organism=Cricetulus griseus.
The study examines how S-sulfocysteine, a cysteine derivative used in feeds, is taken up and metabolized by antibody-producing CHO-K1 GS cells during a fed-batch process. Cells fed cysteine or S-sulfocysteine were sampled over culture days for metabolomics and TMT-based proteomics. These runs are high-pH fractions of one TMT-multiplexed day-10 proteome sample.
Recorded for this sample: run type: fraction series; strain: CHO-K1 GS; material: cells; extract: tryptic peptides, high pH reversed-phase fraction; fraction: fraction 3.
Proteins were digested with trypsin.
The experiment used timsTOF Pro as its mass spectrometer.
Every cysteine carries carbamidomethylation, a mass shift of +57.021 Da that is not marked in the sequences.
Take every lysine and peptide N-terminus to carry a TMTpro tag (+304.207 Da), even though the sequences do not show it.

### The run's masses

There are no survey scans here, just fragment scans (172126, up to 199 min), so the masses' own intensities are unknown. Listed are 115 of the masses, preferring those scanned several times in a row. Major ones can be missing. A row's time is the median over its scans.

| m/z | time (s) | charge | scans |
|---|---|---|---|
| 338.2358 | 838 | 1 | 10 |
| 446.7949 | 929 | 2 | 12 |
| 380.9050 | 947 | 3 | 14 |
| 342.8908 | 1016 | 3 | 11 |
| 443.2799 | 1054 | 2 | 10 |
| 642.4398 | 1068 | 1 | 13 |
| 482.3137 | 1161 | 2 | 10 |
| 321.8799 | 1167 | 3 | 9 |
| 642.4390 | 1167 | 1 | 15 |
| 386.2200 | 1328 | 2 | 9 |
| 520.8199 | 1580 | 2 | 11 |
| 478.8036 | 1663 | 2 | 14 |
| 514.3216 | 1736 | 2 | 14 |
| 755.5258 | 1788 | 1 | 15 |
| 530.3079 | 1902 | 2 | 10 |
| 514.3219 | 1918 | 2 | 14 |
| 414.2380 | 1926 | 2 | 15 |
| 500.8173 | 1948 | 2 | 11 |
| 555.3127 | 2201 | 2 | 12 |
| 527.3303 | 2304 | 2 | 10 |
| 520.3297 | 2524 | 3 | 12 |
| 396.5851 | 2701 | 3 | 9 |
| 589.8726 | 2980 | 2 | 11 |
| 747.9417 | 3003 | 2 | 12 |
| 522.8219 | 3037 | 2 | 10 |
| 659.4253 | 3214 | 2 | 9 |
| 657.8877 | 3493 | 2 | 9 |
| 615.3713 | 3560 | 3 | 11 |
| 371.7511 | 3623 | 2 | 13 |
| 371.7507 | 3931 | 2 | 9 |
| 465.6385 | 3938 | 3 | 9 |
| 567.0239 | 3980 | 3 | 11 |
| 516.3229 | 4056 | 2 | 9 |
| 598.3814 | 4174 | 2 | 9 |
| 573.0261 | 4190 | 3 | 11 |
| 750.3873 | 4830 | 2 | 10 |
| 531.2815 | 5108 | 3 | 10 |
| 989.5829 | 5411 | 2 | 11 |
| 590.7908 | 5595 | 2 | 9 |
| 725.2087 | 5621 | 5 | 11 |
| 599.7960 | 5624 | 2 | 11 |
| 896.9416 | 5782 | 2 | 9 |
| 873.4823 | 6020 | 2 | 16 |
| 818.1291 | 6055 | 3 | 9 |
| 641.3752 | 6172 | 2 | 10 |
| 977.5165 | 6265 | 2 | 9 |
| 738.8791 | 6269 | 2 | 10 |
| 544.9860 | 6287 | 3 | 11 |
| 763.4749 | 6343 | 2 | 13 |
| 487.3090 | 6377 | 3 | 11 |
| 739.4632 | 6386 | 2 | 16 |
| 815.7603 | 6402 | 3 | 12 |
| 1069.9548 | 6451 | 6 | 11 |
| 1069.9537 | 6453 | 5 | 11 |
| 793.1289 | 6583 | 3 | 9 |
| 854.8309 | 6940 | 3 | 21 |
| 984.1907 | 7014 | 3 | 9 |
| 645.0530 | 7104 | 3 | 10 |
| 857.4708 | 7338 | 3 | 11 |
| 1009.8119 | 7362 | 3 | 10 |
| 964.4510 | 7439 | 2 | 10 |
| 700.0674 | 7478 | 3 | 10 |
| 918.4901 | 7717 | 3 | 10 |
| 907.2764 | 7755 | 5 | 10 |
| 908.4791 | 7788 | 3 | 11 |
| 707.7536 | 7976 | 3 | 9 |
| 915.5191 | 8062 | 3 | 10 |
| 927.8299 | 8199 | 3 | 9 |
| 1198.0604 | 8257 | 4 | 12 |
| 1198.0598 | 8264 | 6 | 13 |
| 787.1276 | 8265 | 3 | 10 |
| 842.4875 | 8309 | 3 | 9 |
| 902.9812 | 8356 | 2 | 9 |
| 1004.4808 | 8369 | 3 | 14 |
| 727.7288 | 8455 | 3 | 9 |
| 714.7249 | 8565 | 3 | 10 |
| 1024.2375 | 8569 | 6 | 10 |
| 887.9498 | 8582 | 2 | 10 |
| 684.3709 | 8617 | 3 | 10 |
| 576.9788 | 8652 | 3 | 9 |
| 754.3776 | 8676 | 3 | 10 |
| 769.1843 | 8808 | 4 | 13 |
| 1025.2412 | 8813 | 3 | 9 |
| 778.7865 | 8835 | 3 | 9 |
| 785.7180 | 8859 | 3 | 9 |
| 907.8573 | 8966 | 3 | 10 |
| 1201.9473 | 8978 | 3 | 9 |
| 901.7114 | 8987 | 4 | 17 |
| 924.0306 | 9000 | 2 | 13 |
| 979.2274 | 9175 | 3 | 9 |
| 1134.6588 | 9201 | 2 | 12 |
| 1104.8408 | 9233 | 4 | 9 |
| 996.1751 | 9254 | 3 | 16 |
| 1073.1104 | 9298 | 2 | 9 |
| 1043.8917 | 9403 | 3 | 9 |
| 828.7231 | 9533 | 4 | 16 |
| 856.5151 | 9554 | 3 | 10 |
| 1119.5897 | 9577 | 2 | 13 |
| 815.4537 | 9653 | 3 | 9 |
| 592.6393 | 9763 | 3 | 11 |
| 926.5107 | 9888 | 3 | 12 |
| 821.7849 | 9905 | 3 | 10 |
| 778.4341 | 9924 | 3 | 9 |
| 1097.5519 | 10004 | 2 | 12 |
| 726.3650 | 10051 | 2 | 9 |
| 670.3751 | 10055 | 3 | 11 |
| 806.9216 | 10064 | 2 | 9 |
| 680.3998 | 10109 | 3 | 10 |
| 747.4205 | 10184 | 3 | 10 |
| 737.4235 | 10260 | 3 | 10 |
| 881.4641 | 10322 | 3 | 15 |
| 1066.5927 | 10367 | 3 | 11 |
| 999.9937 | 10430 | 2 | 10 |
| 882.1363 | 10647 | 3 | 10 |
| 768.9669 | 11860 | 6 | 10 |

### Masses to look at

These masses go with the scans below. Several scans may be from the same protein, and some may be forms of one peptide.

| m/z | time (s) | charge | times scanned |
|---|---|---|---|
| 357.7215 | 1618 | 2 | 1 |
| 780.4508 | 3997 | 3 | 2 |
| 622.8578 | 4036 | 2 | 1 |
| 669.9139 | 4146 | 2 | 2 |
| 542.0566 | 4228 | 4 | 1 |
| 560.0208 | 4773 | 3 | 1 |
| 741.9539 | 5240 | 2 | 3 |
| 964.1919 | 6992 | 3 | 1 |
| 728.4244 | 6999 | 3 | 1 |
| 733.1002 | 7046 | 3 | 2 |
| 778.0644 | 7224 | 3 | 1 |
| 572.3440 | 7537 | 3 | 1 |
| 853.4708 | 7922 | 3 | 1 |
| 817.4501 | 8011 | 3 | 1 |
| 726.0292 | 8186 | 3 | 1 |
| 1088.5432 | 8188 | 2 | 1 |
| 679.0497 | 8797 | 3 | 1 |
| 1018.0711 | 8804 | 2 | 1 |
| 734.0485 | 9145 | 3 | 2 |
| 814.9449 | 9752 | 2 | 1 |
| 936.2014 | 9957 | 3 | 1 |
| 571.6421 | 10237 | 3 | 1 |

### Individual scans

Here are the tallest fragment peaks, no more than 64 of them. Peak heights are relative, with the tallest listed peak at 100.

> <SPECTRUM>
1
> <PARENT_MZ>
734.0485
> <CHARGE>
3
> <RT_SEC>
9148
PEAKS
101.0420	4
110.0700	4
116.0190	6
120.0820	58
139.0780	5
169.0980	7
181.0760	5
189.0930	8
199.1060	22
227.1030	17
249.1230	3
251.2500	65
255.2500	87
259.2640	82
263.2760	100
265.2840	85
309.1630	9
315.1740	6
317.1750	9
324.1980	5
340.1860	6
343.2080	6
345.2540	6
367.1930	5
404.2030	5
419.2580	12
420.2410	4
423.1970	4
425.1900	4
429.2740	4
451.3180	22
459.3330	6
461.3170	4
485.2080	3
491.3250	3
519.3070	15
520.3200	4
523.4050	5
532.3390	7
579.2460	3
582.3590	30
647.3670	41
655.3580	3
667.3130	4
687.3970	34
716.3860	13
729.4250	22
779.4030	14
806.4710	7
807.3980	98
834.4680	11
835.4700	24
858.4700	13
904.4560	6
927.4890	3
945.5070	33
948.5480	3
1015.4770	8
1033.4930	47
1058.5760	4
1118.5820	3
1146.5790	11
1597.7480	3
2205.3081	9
What each peak is: no ion series assigned
Hits: unknown

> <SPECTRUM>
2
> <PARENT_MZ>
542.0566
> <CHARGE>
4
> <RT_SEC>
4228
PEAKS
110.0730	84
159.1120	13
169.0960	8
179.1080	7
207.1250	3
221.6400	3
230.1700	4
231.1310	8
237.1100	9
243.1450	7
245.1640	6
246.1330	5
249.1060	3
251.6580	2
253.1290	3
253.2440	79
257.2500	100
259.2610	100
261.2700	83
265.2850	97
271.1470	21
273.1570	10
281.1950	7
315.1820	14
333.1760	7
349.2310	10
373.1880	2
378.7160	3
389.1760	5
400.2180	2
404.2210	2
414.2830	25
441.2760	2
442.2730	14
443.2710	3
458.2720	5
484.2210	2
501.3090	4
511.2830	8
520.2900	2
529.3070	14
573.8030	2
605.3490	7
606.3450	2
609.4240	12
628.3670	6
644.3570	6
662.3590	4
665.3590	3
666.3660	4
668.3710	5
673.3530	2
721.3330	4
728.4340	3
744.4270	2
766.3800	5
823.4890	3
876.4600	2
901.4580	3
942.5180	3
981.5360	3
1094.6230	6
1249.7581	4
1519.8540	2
What each peak is: {"y4+": 823.4890, "y8+": 1249.7581, "b1+ +H": 442.2730, "b1++": 221.6400, "b2+ +S": 529.3070, "b3+ +V": 628.3670, "b4++ +Q": 378.7160, "y3-H2O+": 373.1880, "b8-H2O++": 605.3490, "a1+": 414.2830, "a2+": 501.3090, "immonium H": 110.0730}
Hits:
* HSVQCLVVDKESR (0.95)
From: Rab proteins geranylgeranyltransferase component A 1 (Chm, A0A9J7K169)

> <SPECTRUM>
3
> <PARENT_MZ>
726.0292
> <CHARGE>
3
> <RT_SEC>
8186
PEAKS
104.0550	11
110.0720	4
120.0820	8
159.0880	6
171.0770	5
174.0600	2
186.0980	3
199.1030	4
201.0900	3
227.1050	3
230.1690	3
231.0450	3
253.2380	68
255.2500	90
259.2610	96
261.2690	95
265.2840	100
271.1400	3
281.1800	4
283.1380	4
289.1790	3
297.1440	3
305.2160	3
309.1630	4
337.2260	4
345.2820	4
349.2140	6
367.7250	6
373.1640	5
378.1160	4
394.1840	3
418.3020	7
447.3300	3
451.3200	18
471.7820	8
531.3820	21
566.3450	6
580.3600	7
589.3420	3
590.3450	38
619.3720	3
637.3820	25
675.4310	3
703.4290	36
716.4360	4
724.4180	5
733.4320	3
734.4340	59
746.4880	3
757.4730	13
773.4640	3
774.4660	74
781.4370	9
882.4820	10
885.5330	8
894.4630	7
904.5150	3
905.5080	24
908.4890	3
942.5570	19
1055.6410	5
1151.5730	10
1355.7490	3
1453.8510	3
What each peak is: {"y1+ +K": 451.3200, "y2+ +E": 580.3600, "y3+ +G": 637.3820, "y4+ +P": 734.4340, "y4++": 367.7250, "y5+ +C": 894.4630, "b3+ +GLD": 590.3450, "b4+ +I": 703.4290, "b5+ +A": 774.4660, "b6+ +M": 905.5080, "b8+ +MD": 1151.5730, "y3-H2O+": 619.3720, "a4+": 675.4310, "internal MMD": 378.1160, "whole tag": 305.2160}
Hits:
* GLDIAMMDMCPGEK (0.99)
From: peptidylprolyl isomerase (Fkbp7, A0A9J7G6D0)

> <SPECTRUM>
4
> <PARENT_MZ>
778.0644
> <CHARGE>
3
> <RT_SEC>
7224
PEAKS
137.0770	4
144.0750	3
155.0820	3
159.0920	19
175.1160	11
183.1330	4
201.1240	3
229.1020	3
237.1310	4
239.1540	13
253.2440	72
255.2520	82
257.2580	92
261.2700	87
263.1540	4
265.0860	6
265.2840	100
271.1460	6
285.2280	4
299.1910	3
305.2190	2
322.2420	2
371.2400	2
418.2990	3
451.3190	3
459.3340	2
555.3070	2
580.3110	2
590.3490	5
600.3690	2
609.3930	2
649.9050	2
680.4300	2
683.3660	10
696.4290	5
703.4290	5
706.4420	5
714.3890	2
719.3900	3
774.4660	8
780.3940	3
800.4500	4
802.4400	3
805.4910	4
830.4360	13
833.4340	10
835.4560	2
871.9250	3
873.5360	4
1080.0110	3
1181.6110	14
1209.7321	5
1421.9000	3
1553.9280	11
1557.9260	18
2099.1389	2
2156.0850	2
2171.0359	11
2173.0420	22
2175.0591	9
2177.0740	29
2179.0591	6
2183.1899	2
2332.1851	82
Compared with scan 3, the neutral mass is about 156.11 Da heavier. Shared peaks include scan 3's b3+, b4+ and b5+.
What each peak is: {"y1+ +R": 175.1160, "y7+": 1181.6110, "y12++": 871.9250, "b3+ +GLD": 590.3490, "b4+ +I": 703.4290, "b5+ +A": 774.4660, "parent+": 2332.1851}
Hits:
* GLDIAMMDMCPGEKR (0.90)
From: peptidylprolyl isomerase (Fkbp7, A0A9J7G6D0)

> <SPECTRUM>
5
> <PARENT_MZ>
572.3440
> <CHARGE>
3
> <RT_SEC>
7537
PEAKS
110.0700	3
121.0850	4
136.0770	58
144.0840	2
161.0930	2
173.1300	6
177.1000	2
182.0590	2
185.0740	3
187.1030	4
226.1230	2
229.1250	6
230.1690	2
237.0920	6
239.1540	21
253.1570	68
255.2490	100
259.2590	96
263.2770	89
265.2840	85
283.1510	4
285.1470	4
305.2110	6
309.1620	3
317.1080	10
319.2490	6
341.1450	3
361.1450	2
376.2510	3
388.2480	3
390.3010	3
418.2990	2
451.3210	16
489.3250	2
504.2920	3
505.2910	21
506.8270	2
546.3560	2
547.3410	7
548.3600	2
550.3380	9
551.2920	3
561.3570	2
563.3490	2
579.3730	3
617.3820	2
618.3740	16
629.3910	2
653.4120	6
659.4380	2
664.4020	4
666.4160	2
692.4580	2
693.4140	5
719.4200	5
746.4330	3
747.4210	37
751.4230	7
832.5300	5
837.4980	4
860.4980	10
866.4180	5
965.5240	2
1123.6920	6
What each peak is: {"y1+ +K": 451.3210, "y2+ +Q": 579.3730, "y3+ +L": 692.4580, "b1+ +A": 376.2510, "b2+ +E": 505.2910, "b3+ +I": 618.3740, "b4+ +E": 747.4210, "b5+ +L": 860.4980, "a4+": 719.4200, "immonium Y": 136.0770, "whole tag": 305.2110}
Hits:
* AEIELYLQK (0.99)
From: peptidylprolyl isomerase (Fkbp7, A0A9J7G6D0)

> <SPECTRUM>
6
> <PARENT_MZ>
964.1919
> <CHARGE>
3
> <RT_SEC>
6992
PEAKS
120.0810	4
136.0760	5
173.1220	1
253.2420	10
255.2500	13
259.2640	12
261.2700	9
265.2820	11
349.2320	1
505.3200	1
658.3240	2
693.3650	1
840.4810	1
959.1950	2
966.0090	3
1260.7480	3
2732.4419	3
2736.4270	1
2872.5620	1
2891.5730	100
What each peak is: no ion series assigned
Hits: unknown

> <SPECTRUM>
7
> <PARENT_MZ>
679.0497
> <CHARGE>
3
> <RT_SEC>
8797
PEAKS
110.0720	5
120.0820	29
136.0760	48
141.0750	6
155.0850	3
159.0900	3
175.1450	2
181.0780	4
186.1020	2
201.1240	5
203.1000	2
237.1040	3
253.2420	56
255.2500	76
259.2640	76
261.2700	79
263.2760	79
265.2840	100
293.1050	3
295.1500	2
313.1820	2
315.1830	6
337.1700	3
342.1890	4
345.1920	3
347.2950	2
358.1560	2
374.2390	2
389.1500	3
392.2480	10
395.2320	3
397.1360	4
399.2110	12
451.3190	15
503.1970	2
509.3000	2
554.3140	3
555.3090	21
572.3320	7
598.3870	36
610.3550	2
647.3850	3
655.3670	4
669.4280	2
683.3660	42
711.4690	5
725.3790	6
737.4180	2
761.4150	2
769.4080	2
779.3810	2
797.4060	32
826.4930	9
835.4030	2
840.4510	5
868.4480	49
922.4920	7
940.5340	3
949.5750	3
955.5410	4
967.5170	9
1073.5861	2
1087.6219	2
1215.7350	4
What each peak is: {"y1+ +K": 451.3190, "y2+ +F": 598.3870, "y3+ +I": 711.4690, "y4+ +D": 826.4930, "y5+ +E": 955.5410, "b1+ +S": 392.2480, "b2+ +Y": 555.3090, "b3+ +Q": 683.3660, "b4+ +N": 797.4060, "b5+ +A": 868.4480, "b6+ +V": 967.5170, "a3+": 655.3670, "a5+": 840.4510, "immonium F": 120.0820, "immonium Y": 136.0760}
Hits:
* SYQNAVLEDIFK (0.99)
From: peptidylprolyl isomerase (Fkbp7, A0A9J7G6D0)

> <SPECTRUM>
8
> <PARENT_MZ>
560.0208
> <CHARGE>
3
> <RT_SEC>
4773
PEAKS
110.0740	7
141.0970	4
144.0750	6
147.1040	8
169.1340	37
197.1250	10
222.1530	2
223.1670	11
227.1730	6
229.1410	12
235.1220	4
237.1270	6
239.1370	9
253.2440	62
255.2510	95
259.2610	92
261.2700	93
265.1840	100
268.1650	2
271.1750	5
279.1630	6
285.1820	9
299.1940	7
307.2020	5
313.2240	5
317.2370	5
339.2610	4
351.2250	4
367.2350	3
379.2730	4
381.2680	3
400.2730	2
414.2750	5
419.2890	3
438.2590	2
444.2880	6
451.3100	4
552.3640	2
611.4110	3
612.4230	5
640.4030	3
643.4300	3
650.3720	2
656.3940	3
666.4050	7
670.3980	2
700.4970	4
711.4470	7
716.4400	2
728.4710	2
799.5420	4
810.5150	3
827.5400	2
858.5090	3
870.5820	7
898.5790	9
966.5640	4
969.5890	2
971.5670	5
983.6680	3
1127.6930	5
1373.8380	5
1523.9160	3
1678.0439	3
What each peak is: no ion series assigned
Hits: none found

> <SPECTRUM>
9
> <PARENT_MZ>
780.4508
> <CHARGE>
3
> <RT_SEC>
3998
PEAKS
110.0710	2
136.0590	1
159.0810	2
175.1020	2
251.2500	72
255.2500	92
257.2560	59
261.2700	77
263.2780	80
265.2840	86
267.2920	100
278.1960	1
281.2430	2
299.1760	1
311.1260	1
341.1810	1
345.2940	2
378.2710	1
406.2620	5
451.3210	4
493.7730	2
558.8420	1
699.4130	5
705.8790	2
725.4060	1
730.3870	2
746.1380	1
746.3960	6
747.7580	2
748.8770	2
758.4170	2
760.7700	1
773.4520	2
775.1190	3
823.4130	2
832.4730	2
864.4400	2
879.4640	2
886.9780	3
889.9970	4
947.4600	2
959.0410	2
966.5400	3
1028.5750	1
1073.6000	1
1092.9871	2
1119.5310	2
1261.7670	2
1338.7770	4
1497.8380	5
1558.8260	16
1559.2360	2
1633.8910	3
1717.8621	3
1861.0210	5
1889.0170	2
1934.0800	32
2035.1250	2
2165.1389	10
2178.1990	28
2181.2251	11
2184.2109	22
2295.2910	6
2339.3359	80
What each peak is: {"y1+ +K": 451.3210, "y11+": 1934.0800, "b1+ +T": 406.2620, "b11+": 1889.0170, "y11-NH3++": 959.0410, "b8-NH3++": 758.4170, "b10-H2O++": 879.4640, "a1+": 378.2710, "a11+": 1861.0210, "parent+": 2339.3359}
Hits:
* TPPKEEQNENIK (0.60)
From: Protein odr-4 homolog (Odr4, G3GWV8), if the peptide is right

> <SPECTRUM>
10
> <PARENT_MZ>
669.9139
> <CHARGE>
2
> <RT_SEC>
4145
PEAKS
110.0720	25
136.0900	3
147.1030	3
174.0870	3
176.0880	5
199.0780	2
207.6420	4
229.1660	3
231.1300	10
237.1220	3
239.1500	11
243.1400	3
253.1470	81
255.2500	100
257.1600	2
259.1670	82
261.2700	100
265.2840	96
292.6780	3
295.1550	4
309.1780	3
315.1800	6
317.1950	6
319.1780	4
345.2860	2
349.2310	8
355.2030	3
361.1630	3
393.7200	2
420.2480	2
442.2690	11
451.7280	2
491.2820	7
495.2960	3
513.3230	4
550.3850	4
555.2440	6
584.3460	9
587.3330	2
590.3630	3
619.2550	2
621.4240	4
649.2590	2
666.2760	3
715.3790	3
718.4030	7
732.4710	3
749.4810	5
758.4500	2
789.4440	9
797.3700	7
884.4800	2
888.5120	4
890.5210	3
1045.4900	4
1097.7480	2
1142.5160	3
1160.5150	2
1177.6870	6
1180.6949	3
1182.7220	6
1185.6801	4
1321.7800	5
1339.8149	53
What each peak is: {"y2+ +VK": 550.3850, "y3+ +A": 621.4240, "y4+ +Q": 749.4810, "b1+ +D": 420.2480, "b2+ +A": 491.2820, "b4+ +VQ": 718.4030, "b5+ +A": 789.4440, "b6+ +V": 888.5120, "y4-NH3+": 732.4710}
Hits:
* DAVQAVK (0.90)
From: Protein odr-4 homolog (Odr4, G3GWV8)

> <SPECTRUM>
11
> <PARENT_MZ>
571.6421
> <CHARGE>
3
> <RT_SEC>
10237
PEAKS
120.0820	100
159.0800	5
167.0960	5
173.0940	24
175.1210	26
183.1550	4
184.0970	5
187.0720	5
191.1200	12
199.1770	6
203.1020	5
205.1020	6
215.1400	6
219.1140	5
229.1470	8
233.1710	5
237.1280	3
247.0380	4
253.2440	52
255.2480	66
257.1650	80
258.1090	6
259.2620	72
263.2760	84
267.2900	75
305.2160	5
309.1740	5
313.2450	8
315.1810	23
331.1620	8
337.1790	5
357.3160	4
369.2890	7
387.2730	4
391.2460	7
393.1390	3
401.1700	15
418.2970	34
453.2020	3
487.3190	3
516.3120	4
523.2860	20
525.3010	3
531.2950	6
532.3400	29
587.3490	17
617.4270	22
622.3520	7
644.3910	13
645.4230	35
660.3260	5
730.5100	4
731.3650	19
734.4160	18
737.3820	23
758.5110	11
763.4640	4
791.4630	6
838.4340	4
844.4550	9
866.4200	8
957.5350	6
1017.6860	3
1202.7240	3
What each peak is: {"y1+ +R": 175.1210, "y3+ +IV": 387.2730, "y4+ +E": 516.3120, "y5+ +A": 587.3490, "y6+ +F": 734.4160, "b2+ +SM": 523.2860, "b3+ +V": 622.3520, "b4+ +D": 737.3820, "b5+ +E": 866.4200, "immonium F": 120.0820, "whole tag": 305.2160}
Hits:
* SMVDELFAEIVR (0.99)
From: Ras-related protein Rap-2 (Rap2c, A0A061HUG1)
Likely co-fragmented peptide: LNIIIIAEGAIDR (3+), giving b2+ 532.3400, b3+ 645.4230, y6+ 660.3260, y7+ 731.3650, b4+ 758.5110, y8+ 844.4550, y9+ 957.5350

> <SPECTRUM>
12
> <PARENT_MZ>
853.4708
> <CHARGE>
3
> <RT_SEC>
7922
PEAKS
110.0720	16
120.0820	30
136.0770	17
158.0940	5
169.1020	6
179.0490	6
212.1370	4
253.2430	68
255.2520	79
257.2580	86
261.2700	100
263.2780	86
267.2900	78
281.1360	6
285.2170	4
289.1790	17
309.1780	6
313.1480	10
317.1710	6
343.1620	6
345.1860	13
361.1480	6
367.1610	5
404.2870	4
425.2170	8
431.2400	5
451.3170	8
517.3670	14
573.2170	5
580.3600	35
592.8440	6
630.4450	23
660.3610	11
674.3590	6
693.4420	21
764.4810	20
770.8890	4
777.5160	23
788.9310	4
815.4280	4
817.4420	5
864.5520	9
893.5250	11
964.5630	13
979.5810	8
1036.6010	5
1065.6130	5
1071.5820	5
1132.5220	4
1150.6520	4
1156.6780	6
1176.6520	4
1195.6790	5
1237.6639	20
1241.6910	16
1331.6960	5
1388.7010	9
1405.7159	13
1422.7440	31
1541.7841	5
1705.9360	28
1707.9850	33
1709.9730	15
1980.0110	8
What each peak is: {"y1+ +K": 451.3170, "y2+ +E": 580.3600, "y3+ +I": 693.4420, "y4+ +A": 764.4810, "y5+ +E": 893.5250, "y6+ +A": 964.5630, "y7+ +T": 1065.6130, "b1+ +V": 404.2870, "b2+ +L": 517.3670, "b3+ +L": 630.4450, "b4+ +F": 777.5160, "b5+ +S": 864.5520, "b6+ +D": 979.5810, "b7+ +G": 1036.6010, "b8+ +N": 1150.6520, "b9+ +S": 1237.6639, "b11+ +QG": 1422.7440, "y9-NH3+": 1176.6520, "b11-NH3+": 1405.7159, "immonium F": 120.0820}
Hits:
* VLLFSDGNSQGATAEAIEK (0.99)
From: Collagen alpha-1(VI) chain (Col6a1, A0A9J7F868)

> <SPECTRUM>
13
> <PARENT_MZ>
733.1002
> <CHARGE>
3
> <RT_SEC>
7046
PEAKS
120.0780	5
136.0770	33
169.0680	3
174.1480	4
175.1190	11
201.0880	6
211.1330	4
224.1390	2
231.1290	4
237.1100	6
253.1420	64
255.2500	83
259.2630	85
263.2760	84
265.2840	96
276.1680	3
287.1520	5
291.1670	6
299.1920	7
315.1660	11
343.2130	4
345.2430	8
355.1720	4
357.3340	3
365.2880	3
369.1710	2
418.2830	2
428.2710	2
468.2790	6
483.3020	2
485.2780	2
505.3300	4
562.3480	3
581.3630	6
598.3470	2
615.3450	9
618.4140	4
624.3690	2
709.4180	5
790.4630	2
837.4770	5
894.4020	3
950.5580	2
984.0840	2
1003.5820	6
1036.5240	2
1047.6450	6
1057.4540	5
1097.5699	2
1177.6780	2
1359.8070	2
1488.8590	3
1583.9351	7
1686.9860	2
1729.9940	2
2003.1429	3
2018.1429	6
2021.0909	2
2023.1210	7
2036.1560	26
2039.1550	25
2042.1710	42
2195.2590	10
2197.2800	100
What each peak is: {"y1+ +R": 175.1190, "y2+ +T": 276.1680, "y5+ +PLE": 615.3450, "y6+ +K": 1047.6450, "y8++ +AE": 624.3690, "y10+ +QL": 1488.8590, "y12+ +LQ": 1729.9940, "b1+ +Y": 468.2790, "b2+ +L": 581.3630, "b3+ +Q": 709.4180, "b4+ +Q": 837.4770, "b5+ +L": 950.5580, "b6-H2O+": 1003.5820, "parent+": 2197.2800, "immonium Y": 136.0770}
Hits:
* YLQQLAEKPLETR (0.90)
From: AMP deaminase (H671_1g2856, A0A061IID6)

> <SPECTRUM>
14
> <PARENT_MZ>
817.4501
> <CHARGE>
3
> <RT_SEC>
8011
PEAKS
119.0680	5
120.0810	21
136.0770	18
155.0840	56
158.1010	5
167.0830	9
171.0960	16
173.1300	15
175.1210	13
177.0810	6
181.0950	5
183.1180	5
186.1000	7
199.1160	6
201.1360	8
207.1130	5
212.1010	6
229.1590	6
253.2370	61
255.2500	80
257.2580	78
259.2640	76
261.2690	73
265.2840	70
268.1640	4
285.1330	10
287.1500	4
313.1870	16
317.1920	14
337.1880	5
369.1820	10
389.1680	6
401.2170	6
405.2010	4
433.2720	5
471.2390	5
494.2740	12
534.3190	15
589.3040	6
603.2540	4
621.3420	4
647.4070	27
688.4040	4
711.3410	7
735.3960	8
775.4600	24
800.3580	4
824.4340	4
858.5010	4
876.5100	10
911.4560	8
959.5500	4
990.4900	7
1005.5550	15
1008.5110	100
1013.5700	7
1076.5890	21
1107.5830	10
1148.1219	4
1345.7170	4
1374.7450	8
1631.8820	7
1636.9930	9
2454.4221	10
What each peak is: {"y1+ +R": 175.1210, "y7+": 711.3410, "y8+ +L": 824.4340, "y9+ +S": 911.4560, "y10+ +P": 1008.5110, "y11+ +V": 1107.5830, "y14+ +PGL": 1374.7450, "b1+ +Q": 433.2720, "b2+ +T": 534.3190, "b3+ +L": 647.4070, "b4+ +Q": 775.4600, "b5+ +T": 876.5100, "b6+ +E": 1005.5550, "b7+ +A": 1076.5890, "y10-H2O+": 990.4900, "b5-H2O+": 858.5010, "internal PGL": 268.1640, "immonium F": 120.0810}
Hits:
* QTLQTEAPGLVPSLGSFGTSR (0.90)
From: Ubiquilin-4 (Ubqln4, A0A8C2ML72)

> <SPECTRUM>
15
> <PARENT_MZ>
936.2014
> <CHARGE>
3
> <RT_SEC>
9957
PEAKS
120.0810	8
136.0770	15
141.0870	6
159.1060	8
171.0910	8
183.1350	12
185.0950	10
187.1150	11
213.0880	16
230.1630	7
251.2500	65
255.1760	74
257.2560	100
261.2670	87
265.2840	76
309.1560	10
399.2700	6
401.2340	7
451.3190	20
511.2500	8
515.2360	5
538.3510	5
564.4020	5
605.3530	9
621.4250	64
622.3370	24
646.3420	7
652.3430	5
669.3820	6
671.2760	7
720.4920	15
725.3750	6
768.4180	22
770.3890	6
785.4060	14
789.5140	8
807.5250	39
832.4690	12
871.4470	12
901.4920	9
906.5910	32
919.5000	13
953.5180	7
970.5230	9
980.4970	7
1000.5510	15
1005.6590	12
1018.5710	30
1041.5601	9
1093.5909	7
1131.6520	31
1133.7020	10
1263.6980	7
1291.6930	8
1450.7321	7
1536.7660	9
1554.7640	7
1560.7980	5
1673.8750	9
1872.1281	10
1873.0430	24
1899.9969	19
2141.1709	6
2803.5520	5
What each peak is: {"y1+ +K": 451.3190, "y2+ +I": 564.4020, "y3+ +G": 621.4250, "y4+ +V": 720.4920, "y5+ +S": 807.5250, "y6+ +V": 906.5910, "y7+ +V": 1005.6590, "y8+ +Q": 1133.7020, "b3+ +DTT": 622.3370, "b5+ +PL": 832.4690, "b6+ +S": 919.5000, "b7+ +V": 1018.5710, "b8+ +L": 1131.6520, "b9+ +C": 1291.6930, "b12+ +GPD": 1560.7980, "b13+ +I": 1673.8750, "y5-H2O+": 789.5140, "b6-H2O+": 901.4920, "b7-H2O+": 1000.5510, "a9+": 1263.6980}
Hits:
* DTTPLSVLCGPDIQVVSVGIK (0.99)
From: Collagen alpha-1(VI) chain (Col6a1, A0A9J7F868)
Likely co-fragmented peptide: GGSVYPDICTISLVAVSDMSK (3+), giving y2+ 538.3510, b4+ 605.3530, b5+ 768.4180, y5+ 871.4470, y6+ 970.5230, b7+ 980.4970, y7+ 1041.5601

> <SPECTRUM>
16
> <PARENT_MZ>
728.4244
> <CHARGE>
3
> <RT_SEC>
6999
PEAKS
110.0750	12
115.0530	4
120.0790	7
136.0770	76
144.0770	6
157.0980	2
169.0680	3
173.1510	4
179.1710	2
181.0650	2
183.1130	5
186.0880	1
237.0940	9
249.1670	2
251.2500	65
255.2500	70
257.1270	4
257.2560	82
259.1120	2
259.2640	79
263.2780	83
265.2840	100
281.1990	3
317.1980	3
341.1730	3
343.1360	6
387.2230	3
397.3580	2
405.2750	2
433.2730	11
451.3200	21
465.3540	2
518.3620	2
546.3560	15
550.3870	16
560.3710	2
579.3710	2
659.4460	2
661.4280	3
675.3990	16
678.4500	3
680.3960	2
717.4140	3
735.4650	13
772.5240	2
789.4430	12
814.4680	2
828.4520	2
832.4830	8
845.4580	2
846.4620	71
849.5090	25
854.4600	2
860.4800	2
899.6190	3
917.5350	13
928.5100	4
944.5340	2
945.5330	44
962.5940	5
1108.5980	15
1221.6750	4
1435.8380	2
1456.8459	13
What each peak is: {"y1+ +K": 451.3200, "y2+ +V": 550.3870, "y3+ +Q": 678.4500, "y4+ +G": 735.4650, "y5+ +N": 849.5090, "y6+ +I": 962.5940, "b1+ +Q": 433.2730, "b2+ +I": 546.3560, "b3+ +E": 675.3990, "b4+ +N": 789.4430, "b5+ +G": 846.4620, "b6+ +V": 945.5330, "b7+ +Y": 1108.5980, "b8+ +L": 1221.6750, "y5-NH3+": 832.4830, "b5-H2O+": 828.4520, "b6-NH3+": 928.5100, "a1+": 405.2750, "a2+": 518.3620, "a6+": 917.5350, "immonium Y": 136.0770}
Hits:
* QIENGVYLINGQVK (0.99)
From: Protein odr-4 homolog (Odr4, G3GWV8)

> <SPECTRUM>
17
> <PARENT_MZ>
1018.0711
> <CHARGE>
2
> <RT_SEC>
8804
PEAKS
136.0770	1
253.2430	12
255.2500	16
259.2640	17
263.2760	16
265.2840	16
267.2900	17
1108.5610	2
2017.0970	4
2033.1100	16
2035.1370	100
What each peak is: {"parent+": 2035.1370, "immonium Y": 136.0770}
Hits:
* SYQNAVLEDIFK (0.60)
From: peptidylprolyl isomerase (Fkbp7, A0A9J7G6D0), if the peptide is right

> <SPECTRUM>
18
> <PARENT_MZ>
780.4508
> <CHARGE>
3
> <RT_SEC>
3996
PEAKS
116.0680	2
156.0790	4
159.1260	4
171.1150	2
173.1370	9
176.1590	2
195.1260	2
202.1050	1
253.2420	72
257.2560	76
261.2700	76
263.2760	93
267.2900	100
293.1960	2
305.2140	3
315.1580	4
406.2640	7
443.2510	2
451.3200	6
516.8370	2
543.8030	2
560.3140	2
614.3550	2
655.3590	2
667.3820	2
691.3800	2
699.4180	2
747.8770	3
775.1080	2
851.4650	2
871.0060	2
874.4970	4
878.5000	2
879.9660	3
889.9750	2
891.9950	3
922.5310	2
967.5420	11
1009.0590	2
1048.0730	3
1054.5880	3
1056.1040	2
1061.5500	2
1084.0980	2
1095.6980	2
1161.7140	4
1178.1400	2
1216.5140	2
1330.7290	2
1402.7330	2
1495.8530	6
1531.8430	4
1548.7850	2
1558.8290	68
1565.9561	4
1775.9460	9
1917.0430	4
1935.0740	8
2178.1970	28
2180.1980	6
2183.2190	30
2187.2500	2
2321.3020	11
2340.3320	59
What each peak is: {"y1+ +K": 451.3200, "y11++": 967.5420, "b1+ +T": 406.2640, "b4++ +PPK": 516.8370, "b5+ +E": 1161.7140, "b10+": 1775.9460, "y11-NH3+": 1917.0430, "b10-NH3++": 879.9660, "whole tag": 305.2140}
Hits:
* TPPKEEQNENIK (0.90)
From: Protein odr-4 homolog (Odr4, G3GWV8)

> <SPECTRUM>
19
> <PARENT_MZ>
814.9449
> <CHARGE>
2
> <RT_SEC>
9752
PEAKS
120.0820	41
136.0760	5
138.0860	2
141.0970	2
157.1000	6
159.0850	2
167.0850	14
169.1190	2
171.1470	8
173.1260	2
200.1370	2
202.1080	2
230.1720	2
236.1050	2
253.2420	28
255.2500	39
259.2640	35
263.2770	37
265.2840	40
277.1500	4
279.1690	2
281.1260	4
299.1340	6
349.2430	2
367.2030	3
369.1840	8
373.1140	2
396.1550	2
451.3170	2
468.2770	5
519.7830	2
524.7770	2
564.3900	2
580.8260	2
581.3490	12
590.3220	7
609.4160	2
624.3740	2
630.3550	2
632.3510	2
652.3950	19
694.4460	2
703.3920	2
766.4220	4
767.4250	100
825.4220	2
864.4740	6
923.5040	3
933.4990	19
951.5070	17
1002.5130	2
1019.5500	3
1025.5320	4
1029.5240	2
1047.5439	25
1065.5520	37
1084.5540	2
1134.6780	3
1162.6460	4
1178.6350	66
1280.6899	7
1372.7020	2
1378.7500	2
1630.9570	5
What each peak is: {"b1+ +Y": 468.2770, "b3+ +LA": 652.3950, "b4+ +D": 767.4250, "b5+ +P": 864.4740, "b6+ +S": 951.5070, "b7+ +N": 1065.5520, "b8+ +L": 1178.6350, "b6-H2O+": 933.4990, "b7-H2O+": 1047.5439, "internal PSN-H2O": 281.1260, "internal PSN": 299.1340, "immonium F": 120.0820, "immonium Y": 136.0760}
Hits:
* YLADPSNLFVVS (0.99)
From: Protein MEMO1 (Memo1, A0A9J7K0Y6)

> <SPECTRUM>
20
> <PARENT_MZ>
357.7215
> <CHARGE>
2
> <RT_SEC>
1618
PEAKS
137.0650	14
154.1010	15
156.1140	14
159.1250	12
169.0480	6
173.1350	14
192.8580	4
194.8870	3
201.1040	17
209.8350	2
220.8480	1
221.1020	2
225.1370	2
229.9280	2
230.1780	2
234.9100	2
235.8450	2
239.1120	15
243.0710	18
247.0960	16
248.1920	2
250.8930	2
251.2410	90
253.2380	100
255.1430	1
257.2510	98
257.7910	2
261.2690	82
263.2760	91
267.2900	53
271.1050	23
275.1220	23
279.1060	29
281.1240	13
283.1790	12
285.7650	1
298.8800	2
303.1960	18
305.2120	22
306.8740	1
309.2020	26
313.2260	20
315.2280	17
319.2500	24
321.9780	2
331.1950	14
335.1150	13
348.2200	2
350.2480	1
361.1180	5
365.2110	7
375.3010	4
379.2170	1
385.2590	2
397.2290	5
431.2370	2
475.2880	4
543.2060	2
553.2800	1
What each peak is: no ion series assigned
Hits: no peptide assigned

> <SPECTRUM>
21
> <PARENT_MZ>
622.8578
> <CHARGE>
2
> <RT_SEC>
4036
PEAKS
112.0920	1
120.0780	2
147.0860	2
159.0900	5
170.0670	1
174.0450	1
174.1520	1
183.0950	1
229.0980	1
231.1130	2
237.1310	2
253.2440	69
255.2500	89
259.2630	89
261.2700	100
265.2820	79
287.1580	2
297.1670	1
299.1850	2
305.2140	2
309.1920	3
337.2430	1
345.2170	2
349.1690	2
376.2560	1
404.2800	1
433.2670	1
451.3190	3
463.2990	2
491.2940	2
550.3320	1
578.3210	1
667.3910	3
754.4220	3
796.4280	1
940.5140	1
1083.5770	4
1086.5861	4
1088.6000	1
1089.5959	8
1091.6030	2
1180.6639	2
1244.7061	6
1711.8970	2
What each peak is: no ion series assigned
Hits: none found

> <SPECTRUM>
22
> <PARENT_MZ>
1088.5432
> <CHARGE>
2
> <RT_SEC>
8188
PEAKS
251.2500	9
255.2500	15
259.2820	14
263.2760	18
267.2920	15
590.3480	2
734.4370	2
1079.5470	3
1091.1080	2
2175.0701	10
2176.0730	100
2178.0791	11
What each peak is: {"y4+": 734.4370, "b3+ +GLD": 590.3480, "parent-H2O++": 1079.5470, "parent+": 2176.0730}
Hits:
* GLDIAMMDMCPGEK (0.60)
From: peptidylprolyl isomerase (Fkbp7, A0A9J7G6D0), if the peptide is right

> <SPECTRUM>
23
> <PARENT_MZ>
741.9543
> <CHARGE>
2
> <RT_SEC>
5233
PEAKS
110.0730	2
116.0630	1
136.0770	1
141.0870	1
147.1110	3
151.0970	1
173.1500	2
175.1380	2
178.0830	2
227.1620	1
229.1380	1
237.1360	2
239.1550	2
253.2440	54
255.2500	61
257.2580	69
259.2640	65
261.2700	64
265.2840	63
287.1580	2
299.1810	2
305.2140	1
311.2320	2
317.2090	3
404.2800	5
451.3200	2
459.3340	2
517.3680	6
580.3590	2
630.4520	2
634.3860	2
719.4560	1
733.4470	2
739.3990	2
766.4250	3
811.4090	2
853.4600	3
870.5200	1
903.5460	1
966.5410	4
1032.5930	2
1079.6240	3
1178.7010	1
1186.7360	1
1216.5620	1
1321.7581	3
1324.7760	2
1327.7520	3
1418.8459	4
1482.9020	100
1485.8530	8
What each peak is: {"y1+ +K": 451.3200, "y2+ +E": 580.3590, "y4+ +GE": 766.4250, "y5+ +S": 853.4600, "y6+ +I": 966.5410, "y7+ +I": 1079.6240, "b1+ +V": 404.2800, "b2+ +I": 517.3680, "b3+ +I": 630.4520, "b6+ +SGE": 903.5460, "b7+ +E": 1032.5930, "parent-NH3++": 733.4470, "parent+": 1482.9020, "whole tag": 305.2140}
Hits:
* VIISGEEK (0.90)
From: AMP deaminase (H671_1g2856, A0A061IID6)

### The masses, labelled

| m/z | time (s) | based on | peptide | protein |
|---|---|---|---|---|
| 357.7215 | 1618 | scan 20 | unlabelled | - |
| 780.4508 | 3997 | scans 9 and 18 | TPPKEEQNENIK | Odr4 |
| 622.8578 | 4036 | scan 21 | unlabelled | - |
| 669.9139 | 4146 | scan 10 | DAVQAVK | Odr4 |
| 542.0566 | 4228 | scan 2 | HSVQCLVVDKESR | Chm |
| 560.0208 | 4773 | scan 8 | unlabelled | - |
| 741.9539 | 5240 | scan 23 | VIISGEEK | AMP deaminase (A0A061IID6) |
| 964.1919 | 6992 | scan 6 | unlabelled | - |
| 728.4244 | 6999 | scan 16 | QIENGVYLINGQVK | Odr4 |
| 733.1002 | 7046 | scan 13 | YLQQLAEKPLETR | AMP deaminase (A0A061IID6) |
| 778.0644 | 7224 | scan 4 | GLDIAMMDMCPGEKR | Fkbp7 |
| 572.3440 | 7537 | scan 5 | AEIELYLQK | Fkbp7 |
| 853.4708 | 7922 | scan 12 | VLLFSDGNSQGATAEAIEK | Col6a1 |
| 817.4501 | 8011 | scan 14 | QTLQTEAPGLVPSLGSFGTSR | Ubqln4 |
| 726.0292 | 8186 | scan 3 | GLDIAMMDMCPGEK | Fkbp7 |
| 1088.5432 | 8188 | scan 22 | GLDIAMMDMCPGEK (uncertain) | Fkbp7, if the peptide is right |
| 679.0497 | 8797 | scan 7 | SYQNAVLEDIFK | Fkbp7 |
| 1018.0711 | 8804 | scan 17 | SYQNAVLEDIFK (uncertain) | Fkbp7, if the peptide is right |
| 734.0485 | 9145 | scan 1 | unlabelled | - |
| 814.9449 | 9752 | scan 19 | YLADPSNLFVVS | Memo1 |
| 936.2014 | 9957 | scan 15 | DTTPLSVLCGPDIQVVSVGIK | Col6a1 |
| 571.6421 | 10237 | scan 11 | SMVDELFAEIVR | Rap2c |

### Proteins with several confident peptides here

- Scans 3, 4, 5 and 7: 4 peptides of peptidylprolyl isomerase (Fkbp7, A0A9J7G6D0). These scans cover residues 123-137, 196-204 and 216-227 of its 250 residues. Scans 17 and 22 may belong here too.
- Scans 10, 16 and 18: 3 peptides of Protein odr-4 homolog (Odr4, G3GWV8). These scans cover residues 47-58, 214-227 and 299-305 of its 448 residues. Scan 9 may belong here too.
- Scans 12 and 15: 2 peptides of Collagen alpha-1(VI) chain (Col6a1, A0A9J7F868). These scans cover residues 745-765 and 946-964 of its 1035 residues.
- Scans 13 and 23: 2 peptides of AMP deaminase (H671_1g2856, A0A061IID6). These scans cover residues 168-175 and 215-227 of its 835 residues.